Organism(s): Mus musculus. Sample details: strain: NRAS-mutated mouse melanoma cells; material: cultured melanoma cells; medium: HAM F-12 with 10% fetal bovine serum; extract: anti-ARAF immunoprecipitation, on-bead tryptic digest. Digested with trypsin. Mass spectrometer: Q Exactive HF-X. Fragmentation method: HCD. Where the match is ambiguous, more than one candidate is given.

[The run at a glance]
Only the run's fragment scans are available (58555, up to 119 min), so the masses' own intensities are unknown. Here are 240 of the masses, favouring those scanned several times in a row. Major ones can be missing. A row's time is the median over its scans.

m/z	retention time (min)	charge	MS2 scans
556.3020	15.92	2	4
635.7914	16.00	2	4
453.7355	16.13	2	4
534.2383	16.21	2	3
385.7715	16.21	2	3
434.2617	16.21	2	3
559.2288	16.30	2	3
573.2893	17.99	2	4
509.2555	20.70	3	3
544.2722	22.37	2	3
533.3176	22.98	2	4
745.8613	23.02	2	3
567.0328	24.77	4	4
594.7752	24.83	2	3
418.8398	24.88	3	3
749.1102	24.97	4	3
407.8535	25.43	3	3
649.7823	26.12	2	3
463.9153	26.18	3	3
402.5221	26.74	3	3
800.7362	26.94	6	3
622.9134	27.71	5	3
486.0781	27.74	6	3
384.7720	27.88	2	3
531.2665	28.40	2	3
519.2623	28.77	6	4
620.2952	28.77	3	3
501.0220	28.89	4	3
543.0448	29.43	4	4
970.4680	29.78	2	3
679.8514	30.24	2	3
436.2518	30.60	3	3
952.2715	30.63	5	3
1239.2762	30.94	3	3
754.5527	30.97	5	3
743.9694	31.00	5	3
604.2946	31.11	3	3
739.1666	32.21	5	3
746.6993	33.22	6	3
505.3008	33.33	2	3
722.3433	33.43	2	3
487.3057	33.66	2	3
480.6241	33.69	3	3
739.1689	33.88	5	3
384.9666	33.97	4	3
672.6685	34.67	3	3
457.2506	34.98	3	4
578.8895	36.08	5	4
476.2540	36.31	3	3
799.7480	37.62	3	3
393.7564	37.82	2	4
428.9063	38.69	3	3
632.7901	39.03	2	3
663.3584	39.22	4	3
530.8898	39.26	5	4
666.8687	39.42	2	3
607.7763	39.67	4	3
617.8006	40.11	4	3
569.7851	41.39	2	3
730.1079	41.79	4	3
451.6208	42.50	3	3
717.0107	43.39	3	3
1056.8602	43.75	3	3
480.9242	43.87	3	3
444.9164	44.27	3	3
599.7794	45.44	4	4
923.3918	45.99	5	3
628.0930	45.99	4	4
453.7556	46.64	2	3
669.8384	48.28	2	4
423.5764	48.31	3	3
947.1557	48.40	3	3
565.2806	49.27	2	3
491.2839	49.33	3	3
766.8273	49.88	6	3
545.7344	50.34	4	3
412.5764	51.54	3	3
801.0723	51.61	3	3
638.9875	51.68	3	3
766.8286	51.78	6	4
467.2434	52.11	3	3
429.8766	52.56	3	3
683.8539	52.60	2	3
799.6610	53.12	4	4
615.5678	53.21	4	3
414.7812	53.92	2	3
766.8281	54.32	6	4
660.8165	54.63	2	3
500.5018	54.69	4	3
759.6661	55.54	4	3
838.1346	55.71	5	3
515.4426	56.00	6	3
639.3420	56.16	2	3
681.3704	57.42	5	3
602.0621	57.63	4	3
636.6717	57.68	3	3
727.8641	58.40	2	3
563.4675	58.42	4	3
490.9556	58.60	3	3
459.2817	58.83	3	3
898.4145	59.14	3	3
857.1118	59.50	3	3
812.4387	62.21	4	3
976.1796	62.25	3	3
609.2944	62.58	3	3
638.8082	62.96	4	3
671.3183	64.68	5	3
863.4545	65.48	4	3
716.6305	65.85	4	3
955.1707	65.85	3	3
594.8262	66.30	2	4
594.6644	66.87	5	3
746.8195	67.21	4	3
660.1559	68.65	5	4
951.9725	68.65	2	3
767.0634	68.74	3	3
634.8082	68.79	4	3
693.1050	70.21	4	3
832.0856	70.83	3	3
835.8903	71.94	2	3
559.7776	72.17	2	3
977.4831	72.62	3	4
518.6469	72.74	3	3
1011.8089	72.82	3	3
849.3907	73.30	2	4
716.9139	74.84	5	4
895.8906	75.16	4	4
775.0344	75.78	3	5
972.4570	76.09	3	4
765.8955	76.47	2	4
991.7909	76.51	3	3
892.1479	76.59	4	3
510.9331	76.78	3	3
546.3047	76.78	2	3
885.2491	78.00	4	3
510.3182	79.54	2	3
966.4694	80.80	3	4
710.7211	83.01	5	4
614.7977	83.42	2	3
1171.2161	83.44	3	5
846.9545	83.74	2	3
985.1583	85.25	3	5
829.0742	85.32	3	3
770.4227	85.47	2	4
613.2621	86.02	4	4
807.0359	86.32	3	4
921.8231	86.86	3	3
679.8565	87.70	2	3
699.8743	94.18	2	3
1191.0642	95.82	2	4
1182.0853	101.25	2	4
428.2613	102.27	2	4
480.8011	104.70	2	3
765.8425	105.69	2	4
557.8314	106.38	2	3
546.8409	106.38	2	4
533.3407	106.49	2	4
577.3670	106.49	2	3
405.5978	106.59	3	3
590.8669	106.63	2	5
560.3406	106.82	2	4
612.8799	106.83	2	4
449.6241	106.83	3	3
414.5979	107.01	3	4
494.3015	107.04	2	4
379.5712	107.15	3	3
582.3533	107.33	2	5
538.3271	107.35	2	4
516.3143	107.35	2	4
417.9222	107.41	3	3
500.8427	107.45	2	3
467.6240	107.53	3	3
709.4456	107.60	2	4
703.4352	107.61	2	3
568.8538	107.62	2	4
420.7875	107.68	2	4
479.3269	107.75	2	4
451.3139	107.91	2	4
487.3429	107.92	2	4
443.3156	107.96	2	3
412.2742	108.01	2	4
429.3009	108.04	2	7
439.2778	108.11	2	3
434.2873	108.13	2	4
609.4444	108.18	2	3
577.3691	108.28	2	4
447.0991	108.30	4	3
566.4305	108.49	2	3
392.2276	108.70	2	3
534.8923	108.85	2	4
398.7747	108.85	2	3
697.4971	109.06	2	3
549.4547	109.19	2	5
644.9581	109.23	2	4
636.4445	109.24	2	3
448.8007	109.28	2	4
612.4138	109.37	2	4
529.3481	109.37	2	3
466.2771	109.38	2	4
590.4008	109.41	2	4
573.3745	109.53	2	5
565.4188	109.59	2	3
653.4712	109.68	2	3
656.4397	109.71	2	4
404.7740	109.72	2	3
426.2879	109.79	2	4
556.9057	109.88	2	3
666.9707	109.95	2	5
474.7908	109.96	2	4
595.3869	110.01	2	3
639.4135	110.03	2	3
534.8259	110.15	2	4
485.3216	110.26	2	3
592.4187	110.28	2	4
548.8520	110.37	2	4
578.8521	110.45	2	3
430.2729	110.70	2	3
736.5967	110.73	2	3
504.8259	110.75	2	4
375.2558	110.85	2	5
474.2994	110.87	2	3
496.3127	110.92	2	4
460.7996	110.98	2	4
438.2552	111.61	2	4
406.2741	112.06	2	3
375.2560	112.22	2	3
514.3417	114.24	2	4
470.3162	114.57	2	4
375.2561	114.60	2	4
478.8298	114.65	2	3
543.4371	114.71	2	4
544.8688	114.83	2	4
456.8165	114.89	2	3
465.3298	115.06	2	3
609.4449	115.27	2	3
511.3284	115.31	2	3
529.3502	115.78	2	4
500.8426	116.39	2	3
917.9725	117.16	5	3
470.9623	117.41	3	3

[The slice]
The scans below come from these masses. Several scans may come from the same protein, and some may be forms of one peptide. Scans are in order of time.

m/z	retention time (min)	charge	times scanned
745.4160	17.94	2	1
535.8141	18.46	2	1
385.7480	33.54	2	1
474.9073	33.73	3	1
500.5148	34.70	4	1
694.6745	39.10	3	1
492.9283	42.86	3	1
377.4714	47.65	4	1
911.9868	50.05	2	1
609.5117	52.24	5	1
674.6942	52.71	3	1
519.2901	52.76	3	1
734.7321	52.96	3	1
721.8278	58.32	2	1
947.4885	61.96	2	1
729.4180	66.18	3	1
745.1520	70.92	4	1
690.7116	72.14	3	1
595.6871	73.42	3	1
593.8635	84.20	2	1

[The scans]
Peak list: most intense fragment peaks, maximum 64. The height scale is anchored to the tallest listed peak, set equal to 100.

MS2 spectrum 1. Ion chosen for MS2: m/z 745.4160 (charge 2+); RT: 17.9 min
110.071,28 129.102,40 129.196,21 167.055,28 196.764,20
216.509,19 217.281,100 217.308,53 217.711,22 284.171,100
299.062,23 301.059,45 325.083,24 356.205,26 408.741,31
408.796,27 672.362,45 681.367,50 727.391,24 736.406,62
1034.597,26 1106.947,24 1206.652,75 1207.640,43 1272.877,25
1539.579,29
Peak assignments:
- 284.171: y2
- 681.367: y12(2+)
- 1034.597: b9
- 1206.652: b11
- 672.362: b12(2+)
- 129.102: y1-H2O
- 736.406: precursor-H2O(2+)
- 110.071: imm H
Putative peptide: KEHTGRLVIGDHK, 90%
Source protein: Small acidic protein (Smap, Q9R0P4)

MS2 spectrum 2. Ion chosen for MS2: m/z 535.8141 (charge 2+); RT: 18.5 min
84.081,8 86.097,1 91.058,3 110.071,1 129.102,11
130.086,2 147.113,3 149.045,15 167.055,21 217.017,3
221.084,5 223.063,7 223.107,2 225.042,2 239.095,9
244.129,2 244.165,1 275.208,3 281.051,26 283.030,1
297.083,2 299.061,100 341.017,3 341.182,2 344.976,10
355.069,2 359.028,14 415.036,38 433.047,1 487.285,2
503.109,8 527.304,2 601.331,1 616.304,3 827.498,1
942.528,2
Peak assignments:
- 147.113: y1
- 275.208: y2
- 487.285: y4
- 601.331: y5
- 827.498: y7
- 942.528: y8
- 244.129: b2
- 129.102: y1-H2O
- 130.086: y1-NH3
- 527.304: precursor-NH3(2+)
- 84.081: imm K-NH3
- 86.097: imm L/I
Putative peptide: KDIINPDKK, 90%
Source protein: DNA methyltransferase 1-associated protein 1 (Dmap1, Q9JI44)

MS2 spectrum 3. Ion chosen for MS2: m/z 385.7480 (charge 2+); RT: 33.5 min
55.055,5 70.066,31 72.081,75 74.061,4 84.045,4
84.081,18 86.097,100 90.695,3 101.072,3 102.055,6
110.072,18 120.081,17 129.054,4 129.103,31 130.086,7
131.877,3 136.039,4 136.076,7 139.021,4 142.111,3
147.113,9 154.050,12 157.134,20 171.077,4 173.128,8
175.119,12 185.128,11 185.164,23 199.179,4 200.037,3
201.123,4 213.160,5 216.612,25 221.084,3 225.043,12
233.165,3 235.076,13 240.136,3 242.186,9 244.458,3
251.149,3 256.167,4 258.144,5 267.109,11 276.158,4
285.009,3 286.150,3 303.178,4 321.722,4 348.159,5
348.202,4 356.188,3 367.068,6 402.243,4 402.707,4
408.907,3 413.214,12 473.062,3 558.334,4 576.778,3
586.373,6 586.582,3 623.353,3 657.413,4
Peak assignments:
- 175.119: y1
- 303.178: y2
- 402.243: y3
- 586.373: y5
- 657.413: y6
- 185.128: b2
- 256.167: b3
- 286.150: y2-NH3
- 157.134: a2
- 72.081: imm V
- 84.045: imm Q-NH3
- 86.097: imm L/I
- 101.072: imm Q
Putative peptide: LAALVQR, 98%
Source protein: Coiled-coil domain-containing protein 85B (Ccdc85b, Q6PDY0)

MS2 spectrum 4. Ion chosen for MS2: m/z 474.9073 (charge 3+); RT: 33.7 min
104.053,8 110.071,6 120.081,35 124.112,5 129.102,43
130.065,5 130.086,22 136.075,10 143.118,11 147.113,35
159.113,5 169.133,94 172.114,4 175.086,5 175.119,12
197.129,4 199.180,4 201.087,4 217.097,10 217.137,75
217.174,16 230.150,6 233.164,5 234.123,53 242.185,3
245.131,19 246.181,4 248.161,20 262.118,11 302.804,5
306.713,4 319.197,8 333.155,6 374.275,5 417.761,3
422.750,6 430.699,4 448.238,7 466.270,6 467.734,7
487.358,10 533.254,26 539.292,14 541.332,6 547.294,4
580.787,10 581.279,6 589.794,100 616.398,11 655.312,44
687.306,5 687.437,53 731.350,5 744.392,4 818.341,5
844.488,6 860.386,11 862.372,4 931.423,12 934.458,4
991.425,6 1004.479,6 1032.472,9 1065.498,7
Peak assignments:
- 147.113: y1
- 248.161: y2
- 319.197: y3
- 448.238: y4
- 934.458: y8
- 467.734: y8(2+)
- 1065.498: y9
- 533.254: y9(2+)
- 589.794: y10(2+)
- 655.312: y11(2+)
- 245.131: b2
- 129.102: y1-H2O
- 130.086: y1-NH3
- 230.150: y2-H2O
- 580.787: y10-H2O(2+)
- 581.279: y10-NH3(2+)
- 217.137: a2
- 201.087: int. EA
- 104.053: imm M
Putative peptide: LMLMSRNEEATK, 99%
Source protein: RNA-binding protein FXR1 (Fxr1, Q61584)
Probable co-eluting peptide: NFAELKVK (2+), giving y2 246.181, b2 262.118, b3 333.155, y3 374.275, y4 487.358, y5 616.398, y6 687.437

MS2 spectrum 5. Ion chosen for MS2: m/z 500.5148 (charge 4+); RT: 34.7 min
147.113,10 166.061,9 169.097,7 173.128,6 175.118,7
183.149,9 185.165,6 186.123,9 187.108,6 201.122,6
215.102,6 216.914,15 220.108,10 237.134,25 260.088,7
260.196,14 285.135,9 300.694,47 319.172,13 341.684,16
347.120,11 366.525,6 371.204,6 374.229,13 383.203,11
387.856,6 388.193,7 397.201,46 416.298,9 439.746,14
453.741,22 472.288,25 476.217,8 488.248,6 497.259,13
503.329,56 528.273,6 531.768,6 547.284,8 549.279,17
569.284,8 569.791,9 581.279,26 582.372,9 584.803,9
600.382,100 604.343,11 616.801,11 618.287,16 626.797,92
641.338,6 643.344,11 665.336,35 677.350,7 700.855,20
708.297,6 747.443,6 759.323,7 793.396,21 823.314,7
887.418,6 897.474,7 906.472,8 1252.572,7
Peak assignments:
- 147.113: y1
- 416.298: y3
- 503.329: y4
- 600.382: y5
- 300.694: y5(2+)
- 747.443: y6
- 374.229: y6(2+)
- 547.284: y10(2+)
- 528.273: b4
- 665.336: b5
- 793.396: b6
- 397.201: b6(2+)
- 906.472: b7
- 453.741: b7(2+)
- 497.259: b8(2+)
- 569.284: b10(2+)
- 626.797: b11(2+)
- 582.372: y5-H2O
- 388.193: b6-H2O(2+)
- 488.248: b8-H2O(2+)
- 531.768: b9-H2O(2+)
- 618.287: b11-NH3(2+)
- 173.128: int. IS-CO
- 201.122: int. IS
- 260.088: int. SGD
- 347.120: int. SSGD
- 569.791: b10(2+)+i
Putative peptide: IEREHQISSGDFPSLRK, 99%
Source protein: EH domain-containing protein 1 (Ehd1, Q9WVK4)

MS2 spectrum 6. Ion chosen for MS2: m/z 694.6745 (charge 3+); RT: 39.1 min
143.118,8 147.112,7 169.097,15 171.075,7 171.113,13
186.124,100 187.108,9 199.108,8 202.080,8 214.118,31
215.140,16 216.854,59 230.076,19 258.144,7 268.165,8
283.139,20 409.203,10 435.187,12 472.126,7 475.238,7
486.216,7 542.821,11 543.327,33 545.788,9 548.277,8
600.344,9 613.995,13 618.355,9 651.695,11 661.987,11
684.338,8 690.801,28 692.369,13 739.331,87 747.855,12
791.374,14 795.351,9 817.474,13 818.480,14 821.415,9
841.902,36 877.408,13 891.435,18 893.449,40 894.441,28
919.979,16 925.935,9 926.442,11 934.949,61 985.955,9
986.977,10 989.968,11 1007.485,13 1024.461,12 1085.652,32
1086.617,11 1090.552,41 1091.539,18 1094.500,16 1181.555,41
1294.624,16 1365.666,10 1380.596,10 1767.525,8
Peak assignments:
- 147.112: y1
- 893.449: y7
- 1007.485: y8
- 1094.500: y9
- 1181.555: y10
- 1294.624: y11
- 1365.666: y12
- 747.855: y13(2+)
- 791.374: y14(2+)
- 841.902: y15(2+)
- 891.435: y16(2+)
- 934.949: y17(2+)
- 214.118: b2
- 258.144: y2-H2O
- 925.935: y17-H2O(2+)
- 926.442: y17-NH3(2+)
- 283.139: b3-H2O
- 186.124: a2
Putative peptide: NVSVTSEALSSNPSYNREK, 99%
Source protein: Selenocysteine insertion sequence-binding protein 2 (Secisbp2, Q3U1C4)

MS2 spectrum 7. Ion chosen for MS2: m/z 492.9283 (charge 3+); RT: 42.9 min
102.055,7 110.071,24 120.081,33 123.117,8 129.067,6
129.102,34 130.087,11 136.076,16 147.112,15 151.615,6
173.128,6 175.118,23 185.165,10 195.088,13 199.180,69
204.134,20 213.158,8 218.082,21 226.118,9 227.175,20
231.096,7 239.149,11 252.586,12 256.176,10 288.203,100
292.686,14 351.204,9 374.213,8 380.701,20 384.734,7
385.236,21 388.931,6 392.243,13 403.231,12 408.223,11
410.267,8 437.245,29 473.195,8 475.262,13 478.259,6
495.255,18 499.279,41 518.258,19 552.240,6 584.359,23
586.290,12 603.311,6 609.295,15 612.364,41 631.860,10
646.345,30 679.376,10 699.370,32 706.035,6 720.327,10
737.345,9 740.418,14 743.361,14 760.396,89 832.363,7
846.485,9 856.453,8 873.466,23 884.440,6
Peak assignments:
- 147.112: y1
- 204.134: y2
- 351.204: y3
- 408.223: y4
- 495.255: y5
- 609.295: y6
- 737.345: y7
- 518.258: y10(2+)
- 256.176: b2
- 499.279: b4
- 612.364: b5
- 740.418: b6
- 129.102: y1-H2O
- 130.087: y1-NH3
- 720.327: y7-NH3
- 239.149: b2-NH3
- 120.081: imm F
Putative peptide: VRWGIQQNSGFGK, 99%
Source protein: UAP56-interacting factor (Fyttd1, Q91Z49)

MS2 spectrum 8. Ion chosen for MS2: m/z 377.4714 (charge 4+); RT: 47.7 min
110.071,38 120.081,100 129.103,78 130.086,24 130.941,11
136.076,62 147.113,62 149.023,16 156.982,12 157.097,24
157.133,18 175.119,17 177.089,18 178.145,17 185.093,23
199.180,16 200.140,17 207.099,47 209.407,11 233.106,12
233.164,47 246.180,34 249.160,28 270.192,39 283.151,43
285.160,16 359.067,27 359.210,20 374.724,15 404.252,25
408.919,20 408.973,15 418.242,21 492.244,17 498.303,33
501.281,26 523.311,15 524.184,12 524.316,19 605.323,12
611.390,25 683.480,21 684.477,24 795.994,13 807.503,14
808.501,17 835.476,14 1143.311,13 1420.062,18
Peak assignments:
- 147.113: y1
- 246.180: y2
- 270.192: b2
- 498.303: b4
- 611.390: b5
- 374.724: b6(2+)
- 835.476: b7
- 418.242: b7(2+)
- 129.103: y1-H2O
- 130.086: y1-NH3
- 501.281: b9-H2O(2+)
- 110.071: imm H
Putative peptide: RLIDLHSPSEIVK, 99%
Source protein: Small ribosomal subunit protein uS10 (Rps20, P60867)

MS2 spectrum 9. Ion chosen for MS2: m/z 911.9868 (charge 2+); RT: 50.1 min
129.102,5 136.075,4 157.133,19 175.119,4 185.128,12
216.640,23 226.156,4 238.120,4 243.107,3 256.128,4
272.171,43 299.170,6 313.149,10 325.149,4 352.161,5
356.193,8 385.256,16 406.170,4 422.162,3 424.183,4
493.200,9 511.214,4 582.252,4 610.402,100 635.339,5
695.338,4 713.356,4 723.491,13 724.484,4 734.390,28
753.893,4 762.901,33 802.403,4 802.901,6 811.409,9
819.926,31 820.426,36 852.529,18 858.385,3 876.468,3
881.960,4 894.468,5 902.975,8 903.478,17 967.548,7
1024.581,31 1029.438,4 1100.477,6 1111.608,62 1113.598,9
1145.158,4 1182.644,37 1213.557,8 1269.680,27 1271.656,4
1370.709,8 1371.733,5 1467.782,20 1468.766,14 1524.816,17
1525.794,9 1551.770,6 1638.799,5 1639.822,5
Peak assignments:
- 175.119: y1
- 272.171: y2
- 385.256: y3
- 610.402: y5
- 723.491: y6
- 852.529: y7
- 967.548: y8
- 1024.581: y9
- 1111.608: y10
- 1182.644: y11
- 1269.680: y12
- 635.339: y12(2+)
- 1370.709: y13
- 1467.782: y14
- 734.390: y14(2+)
- 1524.816: y15
- 762.901: y15(2+)
- 819.926: y16(2+)
- 876.468: y17(2+)
- 185.128: b2
- 299.170: b3
- 356.193: b4
- 1100.477: b12
- 1213.557: b13
- 753.893: y15-H2O(2+)
- 811.409: y16-NH3(2+)
- 695.338: b8-NH3
- 157.133: a2
- 902.975: precursor-H2O(2+)
- 903.478: precursor-NH3(2+)
- 226.156: int. PK
- 238.120: int. GPT-H2O
- 256.128: int. GPT
- 820.426: y16(2+)+i
Putative peptide: AINGPTSASGDEIPKLPR, 99%
Source protein: RNA-binding protein FXR1 (Fxr1, Q61584)

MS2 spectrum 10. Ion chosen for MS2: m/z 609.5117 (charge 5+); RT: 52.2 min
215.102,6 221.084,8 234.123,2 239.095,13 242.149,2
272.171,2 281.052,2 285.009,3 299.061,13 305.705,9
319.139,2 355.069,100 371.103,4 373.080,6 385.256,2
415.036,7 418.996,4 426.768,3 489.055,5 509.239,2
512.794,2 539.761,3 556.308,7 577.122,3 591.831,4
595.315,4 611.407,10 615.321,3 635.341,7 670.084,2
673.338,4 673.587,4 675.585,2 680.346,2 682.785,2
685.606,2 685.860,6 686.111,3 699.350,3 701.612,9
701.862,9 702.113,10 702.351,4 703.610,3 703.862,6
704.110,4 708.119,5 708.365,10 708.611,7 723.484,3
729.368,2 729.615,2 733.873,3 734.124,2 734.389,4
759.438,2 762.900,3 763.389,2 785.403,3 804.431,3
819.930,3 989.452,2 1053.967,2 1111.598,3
Compared with scan 9, this peptide measures about 1220.56 Da heavier. Recurring here: scan 9's y2, y3, y6, y10, y12(2+), y14(2+), y15(2+) and y16(2+).
Peak assignments:
- 272.171: y2
- 385.256: y3
- 305.705: y5(2+)
- 723.484: y6
- 426.768: y7(2+)
- 512.794: y9(2+)
- 1111.598: y10
- 556.308: y10(2+)
- 591.831: y11(2+)
- 635.341: y12(2+)
- 685.860: y13(2+)
- 734.389: y14(2+)
- 762.900: y15(2+)
- 819.930: y16(2+)
- 215.102: b2
Putative peptide: DVIEEHGPSEKAINGPTSASGDEIPKLPR, 99%
Source protein: RNA-binding protein FXR1 (Fxr1, Q61584)

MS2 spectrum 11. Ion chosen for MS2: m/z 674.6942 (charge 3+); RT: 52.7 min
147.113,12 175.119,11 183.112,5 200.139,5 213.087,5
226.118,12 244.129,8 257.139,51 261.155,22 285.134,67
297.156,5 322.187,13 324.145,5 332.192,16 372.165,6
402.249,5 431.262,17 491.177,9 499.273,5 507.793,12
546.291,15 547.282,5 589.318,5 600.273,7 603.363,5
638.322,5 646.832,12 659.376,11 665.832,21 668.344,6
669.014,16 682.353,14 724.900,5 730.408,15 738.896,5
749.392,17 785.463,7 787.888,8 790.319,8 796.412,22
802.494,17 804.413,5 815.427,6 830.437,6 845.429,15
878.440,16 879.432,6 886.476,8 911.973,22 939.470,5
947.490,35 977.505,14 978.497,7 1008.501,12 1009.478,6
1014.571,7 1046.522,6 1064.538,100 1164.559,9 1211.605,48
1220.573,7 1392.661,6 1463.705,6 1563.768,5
Peak assignments:
- 147.113: y1
- 261.155: y2
- 332.192: y3
- 431.262: y4
- 546.291: y5
- 659.376: y6
- 730.408: y7
- 845.429: y8
- 1008.501: y9
- 1220.573: y11
- 830.437: y15(2+)
- 911.973: y16(2+)
- 947.490: y17(2+)
- 200.139: b2
- 802.494: b7
- 1014.571: b9
- 507.793: b9(2+)
- 589.318: b10(2+)
- 646.832: b11(2+)
- 682.353: b12(2+)
- 738.896: b13(2+)
- 796.412: b14(2+)
- 244.129: y2-NH3
- 183.112: b2-NH3
- 785.463: b7-NH3
- 499.273: b9-NH3(2+)
- 638.322: b11-NH3(2+)
- 787.888: b14-NH3(2+)
- 669.014: precursor-NH3(3+)
- 213.087: int. PD
- 491.177: int. PDYD
Putative peptide: KAYVRLAPDYDALDVANK, 99%
Source protein: Large ribosomal subunit protein uL23 (Rpl23a, P62751)
Probable co-eluting peptide: HFSVEGQLEFR (2+), giving y1 175.119, b2 285.134, y2 322.187, b3 372.165, y6 749.392, y7 878.440, y8 977.505, y9 1064.538, y10 1211.605

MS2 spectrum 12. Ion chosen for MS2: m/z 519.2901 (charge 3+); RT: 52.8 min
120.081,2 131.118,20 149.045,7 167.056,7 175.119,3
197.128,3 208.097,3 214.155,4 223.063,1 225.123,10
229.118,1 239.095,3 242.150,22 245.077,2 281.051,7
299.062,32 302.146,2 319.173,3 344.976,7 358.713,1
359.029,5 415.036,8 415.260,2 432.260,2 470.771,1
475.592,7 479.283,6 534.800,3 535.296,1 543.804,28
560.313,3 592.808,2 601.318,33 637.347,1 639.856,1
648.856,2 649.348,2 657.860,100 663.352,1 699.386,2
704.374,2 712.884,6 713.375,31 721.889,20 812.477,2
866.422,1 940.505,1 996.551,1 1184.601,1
Peak assignments:
- 175.119: y1
- 319.173: y3
- 432.260: y4
- 560.313: y5
- 358.713: y6(2+)
- 479.283: y8(2+)
- 543.804: y9(2+)
- 601.318: y10(2+)
- 657.860: y11(2+)
- 721.889: y12(2+)
- 242.150: b2
- 996.551: b8
- 302.146: y3-NH3
- 699.386: y6-NH3
- 812.477: y7-NH3
- 470.771: y8-NH3(2+)
- 534.800: y9-H2O(2+)
- 535.296: y9-NH3(2+)
- 1184.601: y10-NH3
- 592.808: y10-NH3(2+)
- 648.856: y11-H2O(2+)
- 649.348: y11-NH3(2+)
- 712.884: y12-H2O(2+)
- 713.375: y12-NH3(2+)
- 225.123: b2-NH3
- 214.155: a2
- 229.118: int. ID
- 245.077: int. DE
Putative peptide: LQIDEQLRQIGSR, 99%
Source protein: a variant or close relative of RNA-binding protein FXR1 (Fxr1, Q61584)

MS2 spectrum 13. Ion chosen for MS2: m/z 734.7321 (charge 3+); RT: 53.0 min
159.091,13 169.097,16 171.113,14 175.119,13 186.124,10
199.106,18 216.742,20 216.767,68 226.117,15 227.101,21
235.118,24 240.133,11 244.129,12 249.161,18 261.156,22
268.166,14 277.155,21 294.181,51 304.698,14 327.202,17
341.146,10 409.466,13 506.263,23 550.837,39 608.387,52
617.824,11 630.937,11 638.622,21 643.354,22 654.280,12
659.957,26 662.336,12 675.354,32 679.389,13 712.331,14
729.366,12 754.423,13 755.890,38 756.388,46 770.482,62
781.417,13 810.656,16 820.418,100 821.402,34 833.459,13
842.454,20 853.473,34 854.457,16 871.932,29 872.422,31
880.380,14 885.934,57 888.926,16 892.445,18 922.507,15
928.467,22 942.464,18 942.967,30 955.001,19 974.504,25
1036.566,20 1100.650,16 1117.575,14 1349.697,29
Peak assignments:
- 294.181: y2
- 506.263: y4
- 781.417: y6
- 1349.697: y12
- 675.354: y12(2+)
- 754.423: b7
- 853.473: b8
- 955.001: b18(2+)
- 277.155: y2-NH3
- 240.133: b2-H2O
- 617.824: b12-NH3(2+)
Putative peptide: KEAEKPAVPETAGIKFPDFK, 45%
Source protein: DNA methyltransferase 1-associated protein 1 (Dmap1, Q9JI44), if the peptide is right

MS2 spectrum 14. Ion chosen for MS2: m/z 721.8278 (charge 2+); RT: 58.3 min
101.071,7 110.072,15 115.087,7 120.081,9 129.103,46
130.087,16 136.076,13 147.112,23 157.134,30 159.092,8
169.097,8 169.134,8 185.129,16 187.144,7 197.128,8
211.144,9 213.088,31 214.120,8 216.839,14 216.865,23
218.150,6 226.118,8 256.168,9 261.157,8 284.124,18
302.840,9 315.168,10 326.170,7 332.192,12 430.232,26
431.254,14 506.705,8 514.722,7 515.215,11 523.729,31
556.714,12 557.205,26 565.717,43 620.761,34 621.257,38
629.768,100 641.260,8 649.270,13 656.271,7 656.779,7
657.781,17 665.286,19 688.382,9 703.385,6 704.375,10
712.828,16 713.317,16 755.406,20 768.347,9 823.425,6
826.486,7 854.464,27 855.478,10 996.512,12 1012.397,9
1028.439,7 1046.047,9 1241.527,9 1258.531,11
Against scan 11, this peptide measures about 579.42 Da lighter. Shared peaks include that scan's y1, y2 and y3.
Peak assignments:
- 147.112: y1
- 261.157: y2
- 332.192: y3
- 768.347: y7
- 523.729: y9(2+)
- 1258.531: y11
- 629.768: y11(2+)
- 665.286: y12(2+)
- 185.129: b2
- 1012.397: b9
- 129.103: y1-H2O
- 130.087: y1-NH3
- 315.168: y3-NH3
- 1028.439: y9-H2O
- 514.722: y9-H2O(2+)
- 515.215: y9-NH3(2+)
- 620.761: y11-H2O(2+)
- 621.257: y11-NH3(2+)
- 656.271: y12-H2O(2+)
- 656.779: y12-NH3(2+)
- 157.134: a2
- 712.828: precursor-H2O(2+)
- 713.317: precursor-NH3(2+)
- 169.097: int. AP
- 213.088: int. PD
- 284.124: int. APD
- 136.076: imm Y
Putative peptide: LAPDYDALDVANK with a calcium ion in place of two protons (+37.947 Da); the site is not settled, 90%
Source protein: Large ribosomal subunit protein uL23 (Rpl23a, P62751)

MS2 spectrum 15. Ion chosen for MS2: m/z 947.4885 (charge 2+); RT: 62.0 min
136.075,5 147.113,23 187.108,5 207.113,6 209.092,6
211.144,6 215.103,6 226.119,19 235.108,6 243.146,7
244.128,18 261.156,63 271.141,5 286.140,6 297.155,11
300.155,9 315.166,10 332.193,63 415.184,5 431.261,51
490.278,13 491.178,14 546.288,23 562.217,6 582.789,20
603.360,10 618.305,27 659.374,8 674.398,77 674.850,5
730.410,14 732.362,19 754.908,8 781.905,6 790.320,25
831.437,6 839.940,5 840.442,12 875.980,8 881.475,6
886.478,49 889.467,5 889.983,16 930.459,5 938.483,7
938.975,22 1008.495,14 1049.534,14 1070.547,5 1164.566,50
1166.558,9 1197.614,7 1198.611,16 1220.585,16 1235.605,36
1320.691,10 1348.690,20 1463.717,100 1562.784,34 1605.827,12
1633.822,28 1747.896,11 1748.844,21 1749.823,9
Relative to scan 11, this peptide measures about 128.10 Da lighter. Recurring here: that scan's y2, y3, y4, y5, y6, y7, y9 and y11. Shifted by that mass, divided by the ion's charge: that scan's b7 to 674.398 (b6 here), b9 to 886.478 (b8 here), b11(2+) to 582.789 (b10(2+) here), b12(2+) to 618.305 (b11(2+) here), b13(2+) to 674.850 (b12(2+) here).
Peak assignments:
- 147.113: y1
- 261.156: y2
- 332.193: y3
- 431.261: y4
- 546.288: y5
- 659.374: y6
- 730.410: y7
- 1008.495: y9
- 1220.585: y11
- 235.108: b2
- 490.278: b4
- 603.360: b5
- 674.398: b6
- 886.478: b8
- 1049.534: b9
- 1164.566: b10
- 582.789: b10(2+)
- 1235.605: b11
- 618.305: b11(2+)
- 1348.690: b12
- 674.850: b12(2+)
- 1463.717: b13
- 732.362: b13(2+)
- 1562.784: b14
- 1633.822: b15
- 243.146: y2-H2O
- 244.128: y2-NH3
- 315.166: y3-NH3
- 207.113: a2
- 1320.691: a12
- 1605.827: a15
- 938.483: precursor-H2O(2+)
- 938.975: precursor-NH3(2+)
- 187.108: int. DV-CO
- 215.103: int. DV
- 286.140: int. DVA
- 300.155: int. DAL
- 415.184: int. DALD
- 491.178: int. PDYD
- 562.217: int. PDYDA
- 136.075: imm Y
Putative peptide: AYVRLAPDYDALDVANK, 99%
Source protein: Large ribosomal subunit protein uL23 (Rpl23a, P62751)

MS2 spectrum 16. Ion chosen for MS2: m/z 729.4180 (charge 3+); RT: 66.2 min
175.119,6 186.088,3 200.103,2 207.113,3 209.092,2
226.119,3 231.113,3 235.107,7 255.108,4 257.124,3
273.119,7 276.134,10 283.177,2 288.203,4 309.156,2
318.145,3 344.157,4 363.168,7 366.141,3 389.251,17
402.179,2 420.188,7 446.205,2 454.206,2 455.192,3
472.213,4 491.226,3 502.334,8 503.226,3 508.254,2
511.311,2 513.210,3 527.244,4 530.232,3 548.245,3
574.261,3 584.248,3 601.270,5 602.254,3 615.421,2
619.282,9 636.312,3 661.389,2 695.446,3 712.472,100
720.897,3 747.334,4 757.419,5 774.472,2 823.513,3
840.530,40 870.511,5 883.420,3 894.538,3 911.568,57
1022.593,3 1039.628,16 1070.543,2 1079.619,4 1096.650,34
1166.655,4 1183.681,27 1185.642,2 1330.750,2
Peak assignments:
- 661.389: y6
- 774.472: y7
- 757.419: b7
- 870.511: b8
- 1185.642: b11
Putative peptide: ISRGTIEILSDVQLIKTGDK, 90%
Source protein: Large ribosomal subunit protein uL10 (Rplp0, P14869)
Probable co-eluting peptide: GAFSGQAQPLLTLR (2+), giving y1 175.119, b3 276.134, y2 288.203, b4 363.168, y3 389.251, b5 420.188, y4 502.334, b6 548.245, y5 615.421, b7 619.282, y6 712.472, y7 840.530, y8 911.568, y9 1039.628, y10 1096.650, y11 1183.681, y12 1330.750

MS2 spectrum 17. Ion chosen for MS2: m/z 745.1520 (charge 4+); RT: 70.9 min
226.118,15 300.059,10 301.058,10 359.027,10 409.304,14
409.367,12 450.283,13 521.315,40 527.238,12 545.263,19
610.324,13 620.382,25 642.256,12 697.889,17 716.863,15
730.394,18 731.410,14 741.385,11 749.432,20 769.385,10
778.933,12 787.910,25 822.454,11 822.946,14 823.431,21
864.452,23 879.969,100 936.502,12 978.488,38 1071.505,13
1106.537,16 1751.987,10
Peak assignments: no ion series assigned
Putative peptide: not identified

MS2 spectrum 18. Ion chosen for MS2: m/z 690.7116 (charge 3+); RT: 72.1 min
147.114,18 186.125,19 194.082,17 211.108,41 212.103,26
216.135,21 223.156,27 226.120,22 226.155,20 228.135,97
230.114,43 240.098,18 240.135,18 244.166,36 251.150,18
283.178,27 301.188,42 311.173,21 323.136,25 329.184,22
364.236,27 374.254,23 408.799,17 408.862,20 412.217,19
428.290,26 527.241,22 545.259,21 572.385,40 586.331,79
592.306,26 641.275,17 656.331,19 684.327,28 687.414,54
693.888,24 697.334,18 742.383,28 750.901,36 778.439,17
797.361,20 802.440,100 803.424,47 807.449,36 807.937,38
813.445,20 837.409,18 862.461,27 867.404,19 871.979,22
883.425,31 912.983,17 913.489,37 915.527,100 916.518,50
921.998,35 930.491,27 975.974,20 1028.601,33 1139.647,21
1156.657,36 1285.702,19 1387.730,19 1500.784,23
Peak assignments:
- 374.254: y3
- 572.385: y5
- 687.414: y6
- 802.440: y7
- 915.527: y8
- 1028.601: y9
- 1156.657: y10
- 1285.702: y11
- 693.888: y12(2+)
- 1500.784: y13
- 750.901: y13(2+)
- 807.449: y14(2+)
- 921.998: y16(2+)
- 228.135: b2
- 329.184: b3
- 1139.647: y10-NH3
- 742.383: y13-NH3(2+)
- 862.461: y15-H2O(2+)
- 912.983: y16-H2O(2+)
- 913.489: y16-NH3(2+)
- 211.108: b2-NH3
- 311.173: b3-H2O
- 301.188: a3
- 212.103: int. QT-H2O
- 230.114: int. QT
Putative peptide: VQTQLNTEQLIDDVVAKR, 99%
Source protein: UAP56-interacting factor (Fyttd1, Q91Z49)

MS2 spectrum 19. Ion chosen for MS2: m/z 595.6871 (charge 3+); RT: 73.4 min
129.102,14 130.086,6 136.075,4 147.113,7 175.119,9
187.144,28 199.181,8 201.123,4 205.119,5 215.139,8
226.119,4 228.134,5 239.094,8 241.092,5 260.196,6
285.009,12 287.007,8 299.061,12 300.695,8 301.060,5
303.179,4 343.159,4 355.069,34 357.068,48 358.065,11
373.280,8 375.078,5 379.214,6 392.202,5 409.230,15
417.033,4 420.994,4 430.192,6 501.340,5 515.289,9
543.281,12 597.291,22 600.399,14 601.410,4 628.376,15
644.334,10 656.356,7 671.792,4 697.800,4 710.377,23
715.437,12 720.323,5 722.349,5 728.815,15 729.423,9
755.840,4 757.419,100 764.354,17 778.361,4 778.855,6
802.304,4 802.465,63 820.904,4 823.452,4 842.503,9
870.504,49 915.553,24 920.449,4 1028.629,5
Relative to scan 16, this peptide measures about 401.19 Da lighter. Shared peaks include scan 16's b7 and b8. Moved by the same mass: that scan's y6 to 260.196 (y2 here), y7 to 373.280 (y3 here).
Peak assignments:
- 147.113: y1
- 260.196: y2
- 373.280: y3
- 187.144: y3(2+)
- 501.340: y4
- 600.399: y5
- 715.437: y6
- 802.465: y7
- 915.553: y8
- 1028.629: y9
- 201.123: b2
- 515.289: b5
- 628.376: b6
- 757.419: b7
- 379.214: b7(2+)
- 870.504: b8
- 129.102: y1-H2O
- 130.086: y1-NH3
- 729.423: a7
- 842.503: a8
- 215.139: int. TI
- 228.134: int. VQ
- 343.159: int. DVQ
- 430.192: int. SDVQ
Putative peptide: ISRGTIEILSDVQLIK, 99%
Source protein: Large ribosomal subunit protein uL10 (Rplp0, P14869)

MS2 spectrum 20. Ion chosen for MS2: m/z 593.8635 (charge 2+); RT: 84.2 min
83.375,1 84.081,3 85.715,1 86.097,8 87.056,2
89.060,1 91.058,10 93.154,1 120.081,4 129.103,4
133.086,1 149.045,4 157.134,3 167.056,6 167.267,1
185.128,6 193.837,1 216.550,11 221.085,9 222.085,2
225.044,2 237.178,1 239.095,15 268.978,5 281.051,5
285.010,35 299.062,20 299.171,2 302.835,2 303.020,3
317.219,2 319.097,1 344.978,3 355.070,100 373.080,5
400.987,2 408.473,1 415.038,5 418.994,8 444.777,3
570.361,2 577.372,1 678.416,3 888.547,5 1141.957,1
Peak assignments:
- 317.219: y3
- 577.372: y5
- 678.416: y6
- 888.547: y8
- 444.777: y8(2+)
- 185.128: b2
- 299.171: b3
- 129.103: y1-H2O
- 157.134: a2
- 84.081: imm K-NH3
- 86.097: imm L/I
- 87.056: imm N
- 120.081: imm F
Putative peptide: LANPITFLGLK, 90%
Source protein: SHC-transforming protein 4 (Shc4, Q6S5L9)

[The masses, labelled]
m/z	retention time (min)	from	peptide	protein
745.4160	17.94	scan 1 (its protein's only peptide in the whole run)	KEHTGRLVIGDHK	Smap (rests on one peptide)
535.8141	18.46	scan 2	KDIINPDKK	Dmap1
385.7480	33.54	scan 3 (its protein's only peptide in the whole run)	LAALVQR	Ccdc85b (rests on one peptide)
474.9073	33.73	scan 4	LMLMSRNEEATK	Fxr1
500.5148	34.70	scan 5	IEREHQISSGDFPSLRK	Ehd1
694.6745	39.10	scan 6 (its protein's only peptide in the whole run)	NVSVTSEALSSNPSYNREK	Secisbp2 (rests on one peptide)
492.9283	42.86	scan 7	VRWGIQQNSGFGK	Fyttd1
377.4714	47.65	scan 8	RLIDLHSPSEIVK	Rps20
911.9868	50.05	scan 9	AINGPTSASGDEIPKLPR	Fxr1
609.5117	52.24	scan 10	DVIEEHGPSEKAINGPTSASGDEIPKLPR	Fxr1
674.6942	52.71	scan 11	KAYVRLAPDYDALDVANK	Rpl23a
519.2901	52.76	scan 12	LQIDEQLRQIGSR	a variant or close relative of Fxr1
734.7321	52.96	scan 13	KEAEKPAVPETAGIKFPDFK (only a guess)	Dmap1, if the peptide is right
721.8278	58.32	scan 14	LAPDYDALDVANK plus a calcium ion in place of two protons (+37.947 Da), site not determined	Rpl23a
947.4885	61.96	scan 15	AYVRLAPDYDALDVANK	Rpl23a
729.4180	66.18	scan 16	ISRGTIEILSDVQLIKTGDK	Rplp0
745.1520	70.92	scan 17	not assigned	-
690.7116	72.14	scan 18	VQTQLNTEQLIDDVVAKR	Fyttd1
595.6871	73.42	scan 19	ISRGTIEILSDVQLIK	Rplp0
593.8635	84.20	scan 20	LANPITFLGLK	Shc4

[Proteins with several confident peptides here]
- Scans 4, 9, 10 and 12: 4 peptides of RNA-binding protein FXR1 (Fxr1, Q61584) or of its close relatives.
- Scans 7 and 18: 2 peptides of UAP56-interacting factor (Fyttd1, Q91Z49). These scans cover residues 69-81 and 198-215 of its 317 residues.
- Scans 11, 14 and 15: 3 peptides of Large ribosomal subunit protein uL23 (Rpl23a, P62751). These scans cover residues 135-152 of its 156 residues.
- Scans 16 and 19: 2 peptides of Large ribosomal subunit protein uL10 (Rplp0, P14869). These scans cover residues 147-166 of its 317 residues.